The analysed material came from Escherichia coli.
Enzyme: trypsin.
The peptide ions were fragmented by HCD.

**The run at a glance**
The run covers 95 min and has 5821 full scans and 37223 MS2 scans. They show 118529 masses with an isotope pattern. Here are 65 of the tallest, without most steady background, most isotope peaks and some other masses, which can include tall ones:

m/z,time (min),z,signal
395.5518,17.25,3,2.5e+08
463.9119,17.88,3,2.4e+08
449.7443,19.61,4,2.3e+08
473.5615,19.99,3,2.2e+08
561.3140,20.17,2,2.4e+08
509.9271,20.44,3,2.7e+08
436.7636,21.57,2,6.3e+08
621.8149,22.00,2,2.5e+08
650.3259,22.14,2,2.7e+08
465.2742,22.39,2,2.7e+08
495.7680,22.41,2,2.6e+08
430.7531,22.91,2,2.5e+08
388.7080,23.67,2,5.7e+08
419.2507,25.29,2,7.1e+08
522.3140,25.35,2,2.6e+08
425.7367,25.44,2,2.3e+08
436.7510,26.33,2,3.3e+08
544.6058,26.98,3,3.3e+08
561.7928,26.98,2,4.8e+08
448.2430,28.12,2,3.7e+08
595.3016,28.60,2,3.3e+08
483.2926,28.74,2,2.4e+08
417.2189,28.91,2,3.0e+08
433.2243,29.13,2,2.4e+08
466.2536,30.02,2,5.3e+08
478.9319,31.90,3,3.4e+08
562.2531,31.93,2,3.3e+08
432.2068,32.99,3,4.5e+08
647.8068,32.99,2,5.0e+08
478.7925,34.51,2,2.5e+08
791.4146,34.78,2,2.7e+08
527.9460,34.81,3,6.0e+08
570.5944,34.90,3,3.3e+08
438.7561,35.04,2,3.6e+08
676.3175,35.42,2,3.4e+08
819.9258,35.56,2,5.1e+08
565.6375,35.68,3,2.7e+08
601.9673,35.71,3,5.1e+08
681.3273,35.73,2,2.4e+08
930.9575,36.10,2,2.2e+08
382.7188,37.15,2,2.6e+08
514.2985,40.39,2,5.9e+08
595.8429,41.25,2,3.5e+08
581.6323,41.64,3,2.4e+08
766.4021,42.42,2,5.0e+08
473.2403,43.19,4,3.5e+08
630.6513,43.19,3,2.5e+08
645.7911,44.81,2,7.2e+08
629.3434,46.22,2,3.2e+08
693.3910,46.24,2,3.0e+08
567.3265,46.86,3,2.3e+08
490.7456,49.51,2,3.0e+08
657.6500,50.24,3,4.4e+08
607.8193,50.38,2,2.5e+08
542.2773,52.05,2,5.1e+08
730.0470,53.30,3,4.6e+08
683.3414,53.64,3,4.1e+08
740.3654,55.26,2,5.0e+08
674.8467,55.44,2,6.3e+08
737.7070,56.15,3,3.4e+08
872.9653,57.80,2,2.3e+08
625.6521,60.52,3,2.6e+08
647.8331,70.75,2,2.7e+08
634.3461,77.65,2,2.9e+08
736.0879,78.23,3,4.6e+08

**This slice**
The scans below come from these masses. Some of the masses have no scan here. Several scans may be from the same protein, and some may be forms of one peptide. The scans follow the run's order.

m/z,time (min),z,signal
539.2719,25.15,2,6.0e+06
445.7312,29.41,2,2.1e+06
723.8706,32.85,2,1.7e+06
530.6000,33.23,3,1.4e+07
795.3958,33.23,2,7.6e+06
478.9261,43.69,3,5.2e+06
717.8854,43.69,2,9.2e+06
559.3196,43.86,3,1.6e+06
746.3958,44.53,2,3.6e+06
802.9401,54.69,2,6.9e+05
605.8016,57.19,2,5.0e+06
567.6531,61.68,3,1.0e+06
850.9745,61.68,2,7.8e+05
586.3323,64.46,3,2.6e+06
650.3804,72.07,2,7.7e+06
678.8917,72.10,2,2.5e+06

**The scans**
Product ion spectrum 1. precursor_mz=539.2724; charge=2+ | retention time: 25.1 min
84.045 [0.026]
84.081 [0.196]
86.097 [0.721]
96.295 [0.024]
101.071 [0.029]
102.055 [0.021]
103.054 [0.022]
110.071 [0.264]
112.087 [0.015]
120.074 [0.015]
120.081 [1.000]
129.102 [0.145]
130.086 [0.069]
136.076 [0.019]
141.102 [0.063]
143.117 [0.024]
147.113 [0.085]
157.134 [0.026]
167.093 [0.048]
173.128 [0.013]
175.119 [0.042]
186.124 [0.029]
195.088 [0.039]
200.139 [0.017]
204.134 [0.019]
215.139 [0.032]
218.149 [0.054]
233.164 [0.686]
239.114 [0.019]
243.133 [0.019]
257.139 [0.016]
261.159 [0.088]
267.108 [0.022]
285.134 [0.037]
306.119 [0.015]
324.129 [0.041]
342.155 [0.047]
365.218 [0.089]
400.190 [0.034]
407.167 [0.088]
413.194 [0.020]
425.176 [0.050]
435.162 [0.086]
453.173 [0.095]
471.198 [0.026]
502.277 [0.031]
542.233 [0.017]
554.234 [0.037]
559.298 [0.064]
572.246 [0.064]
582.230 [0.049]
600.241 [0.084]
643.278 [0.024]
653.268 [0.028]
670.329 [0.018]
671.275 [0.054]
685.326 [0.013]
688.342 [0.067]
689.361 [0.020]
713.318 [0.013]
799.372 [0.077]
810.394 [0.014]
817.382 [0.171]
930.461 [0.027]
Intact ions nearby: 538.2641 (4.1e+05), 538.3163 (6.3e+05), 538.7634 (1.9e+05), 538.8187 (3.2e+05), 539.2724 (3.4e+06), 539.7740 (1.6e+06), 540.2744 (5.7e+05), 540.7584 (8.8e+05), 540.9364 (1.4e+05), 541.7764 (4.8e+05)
Hits:
1) FIEEGHFAK (very strong)
Fragment assignments: 84.045 (E-H2O immonium); 84.081 (K-NH3 immonium); 86.097 (L/I immonium); 102.055 (E immonium); 110.071 (H immonium); 120.081 (F immonium); 129.102 (y1-H2O); 130.086 (y1-NH3); 147.113 (y1); 167.093 (GH-CO internal); 195.088 (GH internal); 200.139 (y2-H2O); 215.139 (IE-CO internal); 218.149 (y2); 233.164 (a2); 243.133 (IE internal); 257.139 (HF-CO internal); 261.159 (b2); 285.134 (HF internal); 306.119 (EGH-H2O internal); 324.129 (EGH internal); 342.155 (GHF internal); 365.218 (y3); 400.190 (y7-H2O(2+)); 413.194 (GHFA internal); 453.173 (EEGH internal); 471.198 (EGHF internal); 502.277 (y4); 559.298 (y5); 670.329 (y6-H2O); 685.326 (a6); 688.342 (y6); 713.318 (b6); 799.372 (y7-H2O); 817.382 (y7); 930.461 (y8)

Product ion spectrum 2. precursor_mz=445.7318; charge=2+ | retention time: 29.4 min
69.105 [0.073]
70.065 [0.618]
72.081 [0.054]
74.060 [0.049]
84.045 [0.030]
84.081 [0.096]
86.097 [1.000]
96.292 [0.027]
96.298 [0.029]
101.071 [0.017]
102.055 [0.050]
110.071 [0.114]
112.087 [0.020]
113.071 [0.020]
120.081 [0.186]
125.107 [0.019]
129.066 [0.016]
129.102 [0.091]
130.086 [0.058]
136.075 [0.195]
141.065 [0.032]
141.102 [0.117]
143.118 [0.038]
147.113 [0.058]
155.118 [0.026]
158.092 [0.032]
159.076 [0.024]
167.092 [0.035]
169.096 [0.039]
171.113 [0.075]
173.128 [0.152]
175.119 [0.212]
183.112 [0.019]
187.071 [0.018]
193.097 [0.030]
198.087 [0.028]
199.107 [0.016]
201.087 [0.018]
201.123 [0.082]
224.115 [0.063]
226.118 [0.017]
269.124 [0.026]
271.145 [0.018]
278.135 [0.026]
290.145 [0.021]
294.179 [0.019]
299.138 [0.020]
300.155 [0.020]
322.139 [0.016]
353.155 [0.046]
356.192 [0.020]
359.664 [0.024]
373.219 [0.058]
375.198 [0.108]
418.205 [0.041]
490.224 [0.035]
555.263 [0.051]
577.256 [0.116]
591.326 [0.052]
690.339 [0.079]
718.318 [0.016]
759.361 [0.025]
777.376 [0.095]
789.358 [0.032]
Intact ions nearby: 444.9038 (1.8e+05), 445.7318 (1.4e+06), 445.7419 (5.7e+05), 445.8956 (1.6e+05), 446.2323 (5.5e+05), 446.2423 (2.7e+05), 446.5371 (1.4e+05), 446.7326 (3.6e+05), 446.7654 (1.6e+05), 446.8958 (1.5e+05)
Hits:
1) LSLSDAER (very strong)
Fragment assignments: 84.045 (E-H2O immonium); 86.097 (L/I immonium); 102.055 (E immonium); 112.087 (R-NH3 immonium); 158.092 (y1-NH3); 159.076 (DA-CO internal); 173.128 (a2); 175.119 (y1); 183.112 (b2-H2O); 187.071 (DA internal); 201.087 (AE internal); 201.123 (b2); 375.198 (y3); 490.224 (y4); 577.256 (y5); 690.339 (y6); 759.361 (y7-H2O); 777.376 (y7)

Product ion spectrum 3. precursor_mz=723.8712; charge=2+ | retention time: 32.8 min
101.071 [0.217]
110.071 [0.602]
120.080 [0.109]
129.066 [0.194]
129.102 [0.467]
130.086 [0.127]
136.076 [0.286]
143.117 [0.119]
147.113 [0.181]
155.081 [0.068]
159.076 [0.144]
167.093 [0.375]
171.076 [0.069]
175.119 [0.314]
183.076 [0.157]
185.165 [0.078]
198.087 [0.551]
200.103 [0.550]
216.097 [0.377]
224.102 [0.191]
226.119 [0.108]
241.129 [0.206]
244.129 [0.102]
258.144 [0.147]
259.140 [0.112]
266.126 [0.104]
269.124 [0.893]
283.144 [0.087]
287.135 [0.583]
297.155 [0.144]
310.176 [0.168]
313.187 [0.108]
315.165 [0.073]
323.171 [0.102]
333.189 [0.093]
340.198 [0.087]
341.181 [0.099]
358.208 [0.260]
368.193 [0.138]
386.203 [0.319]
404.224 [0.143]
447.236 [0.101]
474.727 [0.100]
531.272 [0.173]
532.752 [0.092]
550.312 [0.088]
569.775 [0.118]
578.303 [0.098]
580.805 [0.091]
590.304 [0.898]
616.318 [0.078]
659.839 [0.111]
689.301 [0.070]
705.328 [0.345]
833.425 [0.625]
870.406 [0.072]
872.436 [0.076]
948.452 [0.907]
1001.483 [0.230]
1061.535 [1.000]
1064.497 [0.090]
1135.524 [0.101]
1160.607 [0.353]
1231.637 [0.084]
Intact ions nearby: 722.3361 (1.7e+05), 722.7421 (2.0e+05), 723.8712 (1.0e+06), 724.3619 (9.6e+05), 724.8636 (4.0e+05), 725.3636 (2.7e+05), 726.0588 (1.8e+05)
Hits:
1) GASAVIDKDWASAR (very strong)
Fragment assignments: 101.071 (a2); 129.066 (b2); 159.076 (AS internal); 175.119 (y1); 198.087 (b3-H2O); 216.097 (b3); 244.129 (DK internal); 258.144 (SAV internal); 259.140 (a4); 269.124 (b4-H2O); 287.135 (b4); 333.189 (y3); 358.208 (a5); 368.193 (b5-H2O); 386.203 (b5); 404.224 (y4); 474.727 (y8(2+)); 531.272 (y9(2+)); 580.805 (y10(2+)); 590.304 (y5); 616.318 (y11(2+)); 659.839 (y12(2+)); 705.328 (y6); 833.425 (y7); 948.452 (y8); 1061.535 (y9); 1160.607 (y10); 1231.637 (y11)

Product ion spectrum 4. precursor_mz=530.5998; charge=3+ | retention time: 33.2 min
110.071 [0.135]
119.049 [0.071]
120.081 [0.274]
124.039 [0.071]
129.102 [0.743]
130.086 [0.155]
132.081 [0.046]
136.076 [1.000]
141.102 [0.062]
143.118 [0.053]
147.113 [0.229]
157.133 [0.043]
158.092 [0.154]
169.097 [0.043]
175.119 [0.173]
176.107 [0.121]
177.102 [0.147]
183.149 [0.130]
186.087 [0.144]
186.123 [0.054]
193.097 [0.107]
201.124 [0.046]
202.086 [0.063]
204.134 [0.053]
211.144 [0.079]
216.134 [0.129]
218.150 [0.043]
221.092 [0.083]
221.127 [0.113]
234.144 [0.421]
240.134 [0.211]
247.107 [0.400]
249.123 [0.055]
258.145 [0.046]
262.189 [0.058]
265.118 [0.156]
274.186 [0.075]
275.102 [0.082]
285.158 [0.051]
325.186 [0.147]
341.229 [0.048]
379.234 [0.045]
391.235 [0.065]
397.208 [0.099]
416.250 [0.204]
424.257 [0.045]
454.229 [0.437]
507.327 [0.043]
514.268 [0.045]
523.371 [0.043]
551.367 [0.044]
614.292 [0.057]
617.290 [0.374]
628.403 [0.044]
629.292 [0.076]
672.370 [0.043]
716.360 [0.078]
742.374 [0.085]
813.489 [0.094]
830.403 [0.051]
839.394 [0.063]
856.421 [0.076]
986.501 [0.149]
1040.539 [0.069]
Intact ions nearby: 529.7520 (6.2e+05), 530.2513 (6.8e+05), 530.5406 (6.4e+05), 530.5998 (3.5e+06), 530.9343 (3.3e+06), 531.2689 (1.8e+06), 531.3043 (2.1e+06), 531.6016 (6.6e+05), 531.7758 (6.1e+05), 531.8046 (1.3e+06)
Hits:
1) EYEKPLNVYGYSK (very strong)
Fragment assignments: 129.102 (y1-H2O); 130.086 (y1-NH3); 136.076 (Y immonium); 147.113 (y1); 183.149 (PL-CO internal); 193.097 (YG-CO internal); 211.144 (PL internal); 216.134 (y2-H2O); 221.092 (YG internal); 234.144 (y2); 240.134 (EK-H2O internal); 258.145 (EK internal); 265.118 (a2); 275.102 (b2-H2O); 325.186 (PLN internal); 397.208 (y3); 424.257 (PLNV internal); 454.229 (y4); 617.290 (y5); 629.292 (b5-H2O); 716.360 (y6); 742.374 (b6-H2O); 830.403 (y7); 856.421 (b7-H2O); 1040.539 (y9)

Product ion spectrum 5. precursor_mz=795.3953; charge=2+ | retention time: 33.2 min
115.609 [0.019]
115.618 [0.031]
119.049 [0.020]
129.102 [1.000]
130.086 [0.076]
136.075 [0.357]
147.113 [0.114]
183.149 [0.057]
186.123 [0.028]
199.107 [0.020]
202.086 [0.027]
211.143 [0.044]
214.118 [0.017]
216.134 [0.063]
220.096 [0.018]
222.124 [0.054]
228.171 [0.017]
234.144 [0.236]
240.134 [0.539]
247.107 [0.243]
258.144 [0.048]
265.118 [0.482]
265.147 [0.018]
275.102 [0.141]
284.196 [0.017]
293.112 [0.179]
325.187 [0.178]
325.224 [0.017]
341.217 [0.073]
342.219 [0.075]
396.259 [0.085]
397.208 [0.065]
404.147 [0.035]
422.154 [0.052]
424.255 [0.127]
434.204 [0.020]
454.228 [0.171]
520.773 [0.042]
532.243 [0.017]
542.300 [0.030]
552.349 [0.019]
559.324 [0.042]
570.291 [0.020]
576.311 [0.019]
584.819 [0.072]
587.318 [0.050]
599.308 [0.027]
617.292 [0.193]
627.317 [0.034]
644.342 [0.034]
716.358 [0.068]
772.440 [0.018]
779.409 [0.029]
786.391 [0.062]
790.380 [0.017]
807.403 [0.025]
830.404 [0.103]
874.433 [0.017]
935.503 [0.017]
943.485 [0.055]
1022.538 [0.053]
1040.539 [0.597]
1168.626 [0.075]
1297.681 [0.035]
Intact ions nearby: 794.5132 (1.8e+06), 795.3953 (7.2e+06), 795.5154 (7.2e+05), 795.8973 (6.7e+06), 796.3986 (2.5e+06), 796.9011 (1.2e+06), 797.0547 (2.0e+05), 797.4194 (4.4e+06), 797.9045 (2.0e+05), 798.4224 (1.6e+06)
Same neutral mass as scan 4, at another charge and at about the same time. Shared peaks include that scan's y1, y2, y3, y4, y5, y6, y7 and y9.
Hits:
1) EYEKPLNVYGYSK (very strong)
Fragment assignments: 129.102 (y1-H2O); 130.086 (y1-NH3); 136.075 (Y immonium); 147.113 (y1); 183.149 (PL-CO internal); 186.123 (NV-CO internal); 211.143 (PL internal); 214.118 (NV internal); 216.134 (y2-H2O); 234.144 (y2); 240.134 (EK-H2O internal); 258.144 (EK internal); 265.118 (a2); 275.102 (b2-H2O); 293.112 (b2); 325.187 (PLN internal); 397.208 (y3); 404.147 (b3-H2O); 422.154 (b3); 424.255 (PLNV internal); 434.204 (NVYG internal); 454.228 (y4); 520.773 (y9(2+)); 532.243 (b4-H2O); 576.311 (y10-NH3(2+)); 584.819 (y10(2+)); 587.318 (PLNVY internal); 617.292 (y5); 644.342 (PLNVYG internal); 716.358 (y6); 786.391 (p-H2O(2+)); 830.404 (y7); 874.433 (b7); 943.485 (y8); 1022.538 (y9-H2O); 1040.539 (y9); 1168.626 (y10); 1297.681 (y11)

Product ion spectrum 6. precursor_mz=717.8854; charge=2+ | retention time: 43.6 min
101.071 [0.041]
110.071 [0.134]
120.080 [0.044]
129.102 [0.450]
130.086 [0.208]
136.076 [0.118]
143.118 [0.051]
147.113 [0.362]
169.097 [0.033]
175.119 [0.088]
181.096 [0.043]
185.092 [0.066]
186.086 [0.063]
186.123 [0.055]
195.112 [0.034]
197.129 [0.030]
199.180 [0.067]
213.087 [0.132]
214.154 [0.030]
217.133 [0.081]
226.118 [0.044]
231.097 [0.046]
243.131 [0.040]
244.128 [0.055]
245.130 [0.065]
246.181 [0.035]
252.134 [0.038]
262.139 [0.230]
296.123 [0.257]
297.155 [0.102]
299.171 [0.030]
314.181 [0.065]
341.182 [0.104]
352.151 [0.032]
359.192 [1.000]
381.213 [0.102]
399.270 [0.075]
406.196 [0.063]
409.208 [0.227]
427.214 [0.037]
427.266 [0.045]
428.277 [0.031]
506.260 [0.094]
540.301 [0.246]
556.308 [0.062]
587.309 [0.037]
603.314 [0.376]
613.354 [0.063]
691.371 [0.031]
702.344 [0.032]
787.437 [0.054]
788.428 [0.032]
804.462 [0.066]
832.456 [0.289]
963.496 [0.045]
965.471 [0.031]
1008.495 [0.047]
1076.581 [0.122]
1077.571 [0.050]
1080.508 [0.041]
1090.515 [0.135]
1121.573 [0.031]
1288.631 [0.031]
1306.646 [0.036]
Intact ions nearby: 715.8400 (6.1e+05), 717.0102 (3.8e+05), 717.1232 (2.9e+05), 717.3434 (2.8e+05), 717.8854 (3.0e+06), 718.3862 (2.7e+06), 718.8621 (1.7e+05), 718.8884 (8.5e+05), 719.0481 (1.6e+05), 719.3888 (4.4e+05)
Hits:
1) KGQIEYIPFPDK (very strong)
Fragment assignments: 101.071 (Q immonium); 120.080 (F immonium); 129.102 (y1-H2O); 130.086 (y1-NH3); 136.076 (Y immonium); 147.113 (y1); 169.097 (b2-NH3); 185.092 (PD-CO internal); 186.086 (GQ internal); 186.123 (b2); 213.087 (PD internal); 217.133 (PF-CO internal); 243.131 (IE internal); 244.128 (y2-H2O); 245.130 (PF internal); 262.139 (y2); 297.155 (b3-NH3); 299.171 (GQI internal); 314.181 (b3); 341.182 (y3-H2O); 359.192 (y3); 399.270 (a4); 406.196 (IEY internal); 427.266 (b4); 506.260 (y4); 556.308 (b5); 603.314 (y5); 702.344 (b6-NH3); 804.462 (a7); 832.456 (b7); 1008.495 (y8); 1076.581 (b9); 1121.573 (y9)

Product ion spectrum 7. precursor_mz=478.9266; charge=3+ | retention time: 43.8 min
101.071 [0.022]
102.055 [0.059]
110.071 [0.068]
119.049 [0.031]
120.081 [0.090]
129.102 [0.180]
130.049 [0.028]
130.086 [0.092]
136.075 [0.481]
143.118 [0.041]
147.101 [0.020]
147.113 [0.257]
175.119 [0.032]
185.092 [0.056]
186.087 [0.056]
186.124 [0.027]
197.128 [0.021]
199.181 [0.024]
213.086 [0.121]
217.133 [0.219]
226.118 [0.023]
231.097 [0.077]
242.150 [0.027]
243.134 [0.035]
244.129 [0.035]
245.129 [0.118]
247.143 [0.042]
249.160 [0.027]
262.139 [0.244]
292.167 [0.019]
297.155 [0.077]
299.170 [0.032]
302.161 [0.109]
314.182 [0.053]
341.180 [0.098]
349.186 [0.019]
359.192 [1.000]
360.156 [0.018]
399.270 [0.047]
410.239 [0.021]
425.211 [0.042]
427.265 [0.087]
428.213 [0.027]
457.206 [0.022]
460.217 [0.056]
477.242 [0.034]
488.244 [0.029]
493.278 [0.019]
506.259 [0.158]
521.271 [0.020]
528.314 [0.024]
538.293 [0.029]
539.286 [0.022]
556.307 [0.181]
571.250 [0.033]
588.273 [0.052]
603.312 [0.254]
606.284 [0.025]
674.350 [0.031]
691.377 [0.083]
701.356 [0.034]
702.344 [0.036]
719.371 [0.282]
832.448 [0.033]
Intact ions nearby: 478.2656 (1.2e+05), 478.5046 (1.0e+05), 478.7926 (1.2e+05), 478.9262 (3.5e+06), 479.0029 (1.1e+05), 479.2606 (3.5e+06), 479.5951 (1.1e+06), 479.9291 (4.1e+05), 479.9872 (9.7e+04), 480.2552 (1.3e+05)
Same neutral mass as scan 6, at another charge and at about the same time. The peaks in common include that scan's b4, b5, b7, y1, y2, y3, y4 and y5.
Hits:
1) KGQIEYIPFPDK (very strong)
Fragment assignments: 101.071 (Q immonium); 102.055 (E immonium); 120.081 (F immonium); 129.102 (y1-H2O); 130.086 (y1-NH3); 136.075 (Y immonium); 147.113 (y1); 185.092 (PD-CO internal); 186.087 (GQ internal); 186.124 (b2); 213.086 (PD internal); 217.133 (PF-CO internal); 242.150 (QI internal); 243.134 (IE internal); 244.129 (y2-H2O); 245.129 (PF internal); 262.139 (y2); 297.155 (b3-NH3); 299.170 (GQI internal); 302.161 (y5(2+)); 314.182 (b3); 341.180 (y3-H2O); 359.192 (y3); 360.156 (FPD internal); 399.270 (a4); 410.239 (b4-NH3); 427.265 (b4); 428.213 (GQIE internal); 457.206 (PFPD internal); 488.244 (y4-H2O); 506.259 (y4); 521.271 (YIPF internal); 528.314 (a5); 538.293 (b5-H2O); 539.286 (b5-NH3); 556.307 (b5); 603.312 (y5); 691.377 (a6); 701.356 (b6-H2O); 702.344 (b6-NH3); 719.371 (b6); 832.448 (b7)

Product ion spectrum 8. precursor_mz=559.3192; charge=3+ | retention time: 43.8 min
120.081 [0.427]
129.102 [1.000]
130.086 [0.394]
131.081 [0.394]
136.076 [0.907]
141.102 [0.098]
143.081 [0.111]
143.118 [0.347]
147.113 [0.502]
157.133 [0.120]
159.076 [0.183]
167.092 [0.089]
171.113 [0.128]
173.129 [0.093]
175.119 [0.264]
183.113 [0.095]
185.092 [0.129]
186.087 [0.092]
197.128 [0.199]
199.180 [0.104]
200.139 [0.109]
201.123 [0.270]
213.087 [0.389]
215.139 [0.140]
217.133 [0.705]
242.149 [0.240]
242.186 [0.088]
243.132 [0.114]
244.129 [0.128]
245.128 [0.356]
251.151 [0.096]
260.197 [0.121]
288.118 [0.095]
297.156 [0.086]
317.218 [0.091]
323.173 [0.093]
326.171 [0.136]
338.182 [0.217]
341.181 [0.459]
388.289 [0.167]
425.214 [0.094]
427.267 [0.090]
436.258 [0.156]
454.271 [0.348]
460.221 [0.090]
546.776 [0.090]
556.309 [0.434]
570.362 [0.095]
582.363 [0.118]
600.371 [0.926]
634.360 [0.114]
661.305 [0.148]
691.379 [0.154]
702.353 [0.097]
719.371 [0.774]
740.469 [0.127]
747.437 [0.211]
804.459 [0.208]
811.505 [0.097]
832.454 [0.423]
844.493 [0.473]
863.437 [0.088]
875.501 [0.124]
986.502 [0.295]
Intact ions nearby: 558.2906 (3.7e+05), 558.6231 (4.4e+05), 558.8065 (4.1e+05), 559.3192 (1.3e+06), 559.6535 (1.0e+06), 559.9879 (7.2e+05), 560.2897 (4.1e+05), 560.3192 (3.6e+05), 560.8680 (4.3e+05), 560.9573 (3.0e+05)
Compared with scan 7, the neutral mass is about 241.18 Da heavier. The peaks in common include that scan's b4, b5, b6, b7 and y1. Shifted by that mass: scan 7's y3 to 600.371 (y5 here), y4 to 747.437 (y6 here), y5 to 844.493 (y7 here).
Hits:
1) KGQIEYIPFPDKLK (very strong)
Fragment assignments: 120.081 (F immonium); 129.102 (y1-H2O); 130.086 (y1-NH3); 136.076 (Y immonium); 147.113 (y1); 242.186 (y2-H2O); 260.197 (y2); 297.156 (b3-NH3); 341.181 (PDK internal); 388.289 (y3); 427.267 (b4); 556.309 (b5); 582.363 (y5-H2O); 600.371 (y5); 691.379 (a6); 719.371 (b6); 747.437 (y6); 804.459 (a7); 832.454 (b7); 844.493 (y7)

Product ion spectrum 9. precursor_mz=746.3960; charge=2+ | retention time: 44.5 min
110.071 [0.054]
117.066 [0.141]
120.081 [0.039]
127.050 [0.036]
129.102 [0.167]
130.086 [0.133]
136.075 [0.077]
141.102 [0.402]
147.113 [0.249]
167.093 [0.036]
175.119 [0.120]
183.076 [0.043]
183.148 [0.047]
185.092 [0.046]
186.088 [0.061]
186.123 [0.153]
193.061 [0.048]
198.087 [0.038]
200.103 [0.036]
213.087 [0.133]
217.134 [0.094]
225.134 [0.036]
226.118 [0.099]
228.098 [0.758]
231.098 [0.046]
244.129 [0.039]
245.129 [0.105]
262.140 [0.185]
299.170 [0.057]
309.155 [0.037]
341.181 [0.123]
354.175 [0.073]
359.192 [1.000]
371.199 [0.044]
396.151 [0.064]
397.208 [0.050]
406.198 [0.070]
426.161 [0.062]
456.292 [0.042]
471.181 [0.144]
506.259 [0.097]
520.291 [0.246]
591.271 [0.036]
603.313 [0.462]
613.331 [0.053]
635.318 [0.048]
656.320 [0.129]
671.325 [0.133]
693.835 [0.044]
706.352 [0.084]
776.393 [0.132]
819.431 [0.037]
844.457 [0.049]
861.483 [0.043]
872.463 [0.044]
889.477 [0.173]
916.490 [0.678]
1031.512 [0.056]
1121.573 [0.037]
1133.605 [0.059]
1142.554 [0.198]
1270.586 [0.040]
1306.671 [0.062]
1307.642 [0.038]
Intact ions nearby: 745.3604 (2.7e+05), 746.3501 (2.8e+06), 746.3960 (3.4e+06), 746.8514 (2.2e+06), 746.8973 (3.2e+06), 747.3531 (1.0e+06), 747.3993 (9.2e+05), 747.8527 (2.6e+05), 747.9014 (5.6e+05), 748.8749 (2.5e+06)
Hits:
1) K(cam)GQIEYIPFPDK (weak)
2) (cam)-KGQIEYIPFPDK (very weak)
The site of the modification is ambiguous.
Fragment assignments (best match): 120.081 (F immonium); 129.102 (y1-H2O); 130.086 (y1-NH3); 136.075 (Y immonium); 147.113 (y1); 225.134 (b2-H2O); 226.118 (b2-NH3); 244.129 (y2-H2O); 262.140 (y2); 299.170 (GQI internal); 341.181 (y3-H2O); 354.175 (b3-NH3); 359.192 (y3); 371.199 (b3); 406.198 (IEY internal); 506.259 (y4); 603.313 (y5); 613.331 (b5); 776.393 (b6); 861.483 (a7); 889.477 (b7); 1133.605 (b9); 1306.671 (y11)

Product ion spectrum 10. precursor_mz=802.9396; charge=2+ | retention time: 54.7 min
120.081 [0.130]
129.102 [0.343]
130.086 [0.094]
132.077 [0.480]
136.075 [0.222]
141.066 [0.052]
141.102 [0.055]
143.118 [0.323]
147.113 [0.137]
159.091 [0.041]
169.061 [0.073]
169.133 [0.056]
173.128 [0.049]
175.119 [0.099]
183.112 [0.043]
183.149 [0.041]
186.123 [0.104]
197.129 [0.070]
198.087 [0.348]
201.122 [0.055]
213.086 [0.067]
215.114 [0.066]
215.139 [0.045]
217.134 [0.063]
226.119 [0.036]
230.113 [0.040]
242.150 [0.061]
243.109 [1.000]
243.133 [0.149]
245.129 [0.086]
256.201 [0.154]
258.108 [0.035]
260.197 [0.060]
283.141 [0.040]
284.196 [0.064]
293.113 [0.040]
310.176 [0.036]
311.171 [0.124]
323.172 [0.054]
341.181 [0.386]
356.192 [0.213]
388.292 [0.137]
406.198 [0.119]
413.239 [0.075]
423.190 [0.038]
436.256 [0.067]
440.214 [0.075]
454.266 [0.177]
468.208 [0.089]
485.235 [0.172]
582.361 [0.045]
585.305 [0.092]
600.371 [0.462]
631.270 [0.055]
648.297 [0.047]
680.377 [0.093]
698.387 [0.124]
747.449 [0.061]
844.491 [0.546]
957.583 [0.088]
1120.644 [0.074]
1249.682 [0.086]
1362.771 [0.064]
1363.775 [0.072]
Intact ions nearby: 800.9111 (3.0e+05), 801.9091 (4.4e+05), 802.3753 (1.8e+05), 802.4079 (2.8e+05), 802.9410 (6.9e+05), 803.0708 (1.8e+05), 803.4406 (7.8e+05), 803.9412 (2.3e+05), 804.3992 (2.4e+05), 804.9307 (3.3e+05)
Against scan 8, the neutral mass is about 71.07 Da lighter. Recurring here: scan 8's y1, y2, y3, y5 and y7. Shifted by that mass: that scan's b4 to 356.192 (b3 here), b5 to 485.235 (b4 here), b6 to 648.297 (b5 here).
Hits:
1) (cam)-GQIEYIPFPDKLK (moderate)
Fragment assignments: 120.081 (F immonium); 129.102 (y1-H2O); 130.086 (y1-NH3); 136.075 (Y immonium); 147.113 (y1); 213.086 (PD internal); 215.114 (a2); 215.139 (IE-CO internal); 217.134 (PF-CO internal); 242.150 (QI internal); 243.109 (b2); 243.133 (IE internal); 245.129 (PF internal); 260.197 (y2); 293.113 (EY internal); 341.181 (PDK internal); 356.192 (b3); 388.292 (y3); 406.198 (IEY internal); 454.266 (PDKL internal); 468.208 (b4-NH3); 485.235 (b4); 582.361 (y5-H2O); 585.305 (PFPDK internal); 600.371 (y5); 631.270 (b5-NH3); 648.297 (b5); 698.387 (PFPDKL internal); 844.491 (y7); 957.583 (y8); 1120.644 (y9); 1249.682 (y10); 1362.771 (y11); 1363.775 (y11 iso1)

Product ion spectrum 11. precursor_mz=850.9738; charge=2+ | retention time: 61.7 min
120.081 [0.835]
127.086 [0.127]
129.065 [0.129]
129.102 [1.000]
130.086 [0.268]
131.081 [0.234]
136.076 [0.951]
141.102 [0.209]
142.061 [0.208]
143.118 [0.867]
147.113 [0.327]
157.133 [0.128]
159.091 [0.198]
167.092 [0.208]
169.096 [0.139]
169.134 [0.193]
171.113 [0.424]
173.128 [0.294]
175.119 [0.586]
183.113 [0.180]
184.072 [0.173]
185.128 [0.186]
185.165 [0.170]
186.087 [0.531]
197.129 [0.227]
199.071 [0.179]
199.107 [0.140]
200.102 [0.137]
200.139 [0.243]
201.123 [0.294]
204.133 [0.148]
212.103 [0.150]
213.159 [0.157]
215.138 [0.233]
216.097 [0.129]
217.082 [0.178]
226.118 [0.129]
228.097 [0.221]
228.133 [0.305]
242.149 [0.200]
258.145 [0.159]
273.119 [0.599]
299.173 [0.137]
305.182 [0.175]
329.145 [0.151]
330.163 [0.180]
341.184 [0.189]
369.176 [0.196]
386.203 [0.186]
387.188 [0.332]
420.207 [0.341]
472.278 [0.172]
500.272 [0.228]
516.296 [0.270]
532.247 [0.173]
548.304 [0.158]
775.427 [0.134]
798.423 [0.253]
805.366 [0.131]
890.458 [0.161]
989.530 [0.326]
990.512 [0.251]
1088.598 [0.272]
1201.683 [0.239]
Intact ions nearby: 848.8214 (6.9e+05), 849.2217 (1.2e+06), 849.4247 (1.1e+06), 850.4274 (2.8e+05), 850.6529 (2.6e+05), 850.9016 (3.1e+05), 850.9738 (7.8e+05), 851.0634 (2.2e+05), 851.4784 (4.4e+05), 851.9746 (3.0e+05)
Hits:
1) GITDILVVDNLKDGTK (very strong)
Fragment assignments: 129.102 (y1-H2O); 130.086 (y1-NH3); 143.118 (a2); 147.113 (y1); 171.113 (b2); 305.182 (y3); 329.145 (VDN internal); 369.176 (b4-H2O); 387.188 (b4); 420.207 (y4); 472.278 (a5); 500.272 (b5); 548.304 (y5); 775.427 (y7); 890.458 (y8); 989.530 (y9); 1088.598 (y10); 1201.683 (y11)

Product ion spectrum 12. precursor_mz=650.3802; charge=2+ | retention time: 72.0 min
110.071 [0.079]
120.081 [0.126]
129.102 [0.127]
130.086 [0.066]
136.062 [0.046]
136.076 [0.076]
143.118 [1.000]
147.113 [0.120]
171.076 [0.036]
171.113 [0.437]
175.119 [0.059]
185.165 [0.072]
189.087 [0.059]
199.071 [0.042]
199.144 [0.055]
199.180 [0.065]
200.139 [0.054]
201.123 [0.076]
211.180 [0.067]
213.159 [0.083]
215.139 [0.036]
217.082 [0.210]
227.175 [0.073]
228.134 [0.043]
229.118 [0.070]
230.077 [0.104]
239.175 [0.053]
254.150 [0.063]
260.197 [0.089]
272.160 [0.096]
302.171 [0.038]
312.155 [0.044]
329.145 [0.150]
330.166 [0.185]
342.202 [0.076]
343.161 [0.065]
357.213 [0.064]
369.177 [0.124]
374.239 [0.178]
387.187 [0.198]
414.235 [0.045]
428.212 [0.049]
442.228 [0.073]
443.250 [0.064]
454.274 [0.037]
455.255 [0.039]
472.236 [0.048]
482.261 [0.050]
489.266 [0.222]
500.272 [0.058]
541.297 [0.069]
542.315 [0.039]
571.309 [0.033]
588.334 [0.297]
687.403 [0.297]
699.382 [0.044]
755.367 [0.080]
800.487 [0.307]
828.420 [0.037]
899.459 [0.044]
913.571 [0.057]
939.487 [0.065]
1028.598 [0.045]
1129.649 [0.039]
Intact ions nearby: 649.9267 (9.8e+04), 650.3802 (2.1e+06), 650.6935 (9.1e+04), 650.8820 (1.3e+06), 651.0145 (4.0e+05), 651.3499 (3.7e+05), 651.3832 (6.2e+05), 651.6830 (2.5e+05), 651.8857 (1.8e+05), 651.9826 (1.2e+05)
Compared with scan 11, the neutral mass is about 401.19 Da lighter. The peaks in common include scan 11's b2, b4, b5 and y1. Moved by the same mass: scan 11's y7 to 374.239 (y3 here), y8 to 489.266 (y4 here), y9 to 588.334 (y5 here), y10 to 687.403 (y6 here), y11 to 800.487 (y7 here).
Hits:
1) GITDILVVDNLK (very strong)
Fragment assignments: 129.102 (y1-H2O); 130.086 (y1-NH3); 143.118 (a2); 147.113 (y1); 171.113 (b2); 185.165 (LV-CO internal); 189.087 (TD-CO internal); 199.071 (TD-H2O internal); 199.144 (VV internal); 199.180 (IL-CO internal); 200.139 (NL-CO internal); 201.123 (DI-CO internal); 213.159 (LV internal); 215.139 (IT internal); 217.082 (TD internal); 227.175 (IL internal); 228.134 (NL internal); 229.118 (DI internal); 230.077 (DN internal); 254.150 (b3-H2O); 260.197 (y2); 272.160 (b3); 312.155 (ITD-H2O internal); 329.145 (VDN internal); 330.166 (ITD internal); 342.202 (DIL internal); 343.161 (DNL internal); 357.213 (y3-NH3); 369.177 (b4-H2O); 374.239 (y3); 387.187 (b4); 428.212 (VVDN internal); 442.228 (VDNL internal); 443.250 (ITDI internal); 472.236 (y4-NH3); 482.261 (b5-H2O); 489.266 (y4); 500.272 (b5); 571.309 (y5-NH3); 588.334 (y5); 687.403 (y6); 800.487 (y7); 913.571 (y8); 1028.598 (y9); 1129.649 (y10)

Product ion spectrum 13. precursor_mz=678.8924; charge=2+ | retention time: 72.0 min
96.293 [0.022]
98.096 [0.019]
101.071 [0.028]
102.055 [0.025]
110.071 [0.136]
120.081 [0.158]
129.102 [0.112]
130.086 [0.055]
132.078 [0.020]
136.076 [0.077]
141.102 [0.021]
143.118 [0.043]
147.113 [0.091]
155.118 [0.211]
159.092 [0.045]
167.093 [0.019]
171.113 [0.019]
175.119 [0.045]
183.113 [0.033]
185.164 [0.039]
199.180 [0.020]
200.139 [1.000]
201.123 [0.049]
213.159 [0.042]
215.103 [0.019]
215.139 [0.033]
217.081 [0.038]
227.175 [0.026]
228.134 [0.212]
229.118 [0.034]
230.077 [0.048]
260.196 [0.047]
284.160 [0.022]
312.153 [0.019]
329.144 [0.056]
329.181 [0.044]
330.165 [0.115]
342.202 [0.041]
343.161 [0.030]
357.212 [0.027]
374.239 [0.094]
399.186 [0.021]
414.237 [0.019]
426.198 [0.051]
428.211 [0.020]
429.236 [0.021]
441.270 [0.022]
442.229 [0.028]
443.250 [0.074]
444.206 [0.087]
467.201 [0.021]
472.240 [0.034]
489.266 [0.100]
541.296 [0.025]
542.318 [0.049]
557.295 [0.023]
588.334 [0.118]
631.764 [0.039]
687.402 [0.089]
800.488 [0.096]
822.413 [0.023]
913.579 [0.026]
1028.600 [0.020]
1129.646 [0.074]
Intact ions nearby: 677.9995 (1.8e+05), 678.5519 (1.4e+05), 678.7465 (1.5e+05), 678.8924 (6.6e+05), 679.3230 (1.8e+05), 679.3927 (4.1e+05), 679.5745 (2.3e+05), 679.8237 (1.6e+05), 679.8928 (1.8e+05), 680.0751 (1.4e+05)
Compared with scan 12, the neutral mass is about 57.02 Da heavier. Recurring here: scan 12's y3, y4, y5, y6, y7, y8, y9 and y10. Moved by the same mass: scan 12's b2 to 228.134, b3 to 329.181, b4 to 444.206, b5 to 557.295.
Hits:
1) (cam)-GITDILVVDNLK (moderate)
Fragment assignments: 129.102 (y1-H2O); 130.086 (y1-NH3); 147.113 (y1); 185.164 (LV-CO internal); 199.180 (IL-CO internal); 200.139 (a2); 201.123 (DI-CO internal); 213.159 (LV internal); 215.103 (VD internal); 215.139 (IT internal); 217.081 (TD internal); 227.175 (IL internal); 228.134 (b2); 229.118 (DI internal); 230.077 (DN internal); 260.196 (y2); 312.153 (ITD-H2O internal); 329.144 (VDN internal); 329.181 (b3); 330.165 (ITD internal); 342.202 (DIL internal); 343.161 (DNL internal); 357.212 (y3-NH3); 374.239 (y3); 426.198 (b4-H2O); 428.211 (VVDN internal); 441.270 (DILV internal); 442.229 (VDNL internal); 443.250 (ITDI internal); 444.206 (b4); 472.240 (y4-NH3); 489.266 (y4); 557.295 (b5); 588.334 (y5); 687.402 (y6); 800.488 (y7); 913.579 (y8); 1028.600 (y9); 1129.646 (y10)

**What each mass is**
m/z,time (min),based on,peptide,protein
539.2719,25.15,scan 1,FIEEGHFAK,yqeA
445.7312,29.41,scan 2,LSLSDAER,yqeA
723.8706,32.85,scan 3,GASAVIDKDWASAR,yqeA
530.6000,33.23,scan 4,EYEKPLNVYGYSK,hldD
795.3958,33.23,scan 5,EYEKPLNVYGYSK,hldD
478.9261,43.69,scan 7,KGQIEYIPFPDK,hldD
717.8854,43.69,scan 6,KGQIEYIPFPDK,hldD
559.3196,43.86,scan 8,KGQIEYIPFPDKLK,hldD
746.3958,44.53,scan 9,K(cam)GQIEYIPFPDK (only a guess),"hldD, if the peptide is right"
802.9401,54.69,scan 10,(cam)-GQIEYIPFPDKLK (uncertain),"hldD, if the peptide is right"
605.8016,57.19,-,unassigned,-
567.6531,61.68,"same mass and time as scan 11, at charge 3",GITDILVVDNLKDGTK,hldD
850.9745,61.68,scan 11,GITDILVVDNLKDGTK,hldD
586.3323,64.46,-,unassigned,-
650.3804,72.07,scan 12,GITDILVVDNLK,hldD
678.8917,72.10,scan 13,(cam)-GITDILVVDNLK (uncertain),"hldD, if the peptide is right"

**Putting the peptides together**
- Scans 1, 2 and 3: 3 peptides of Carbamate kinase-like protein YqeA (yqeA, Q46807). These scans cover residues 203-216 and 250-266 of its 310 residues.
- Scans 4, 5, 6, 7, 8, 11 and 12: 5 peptides of ADP-L-glycero-D-manno-heptose-6-epimerase (hldD, P67911). These scans cover residues 23-38, 132-144 and 256-269 of its 310 residues. Scans 9, 10 and 13 may belong here too.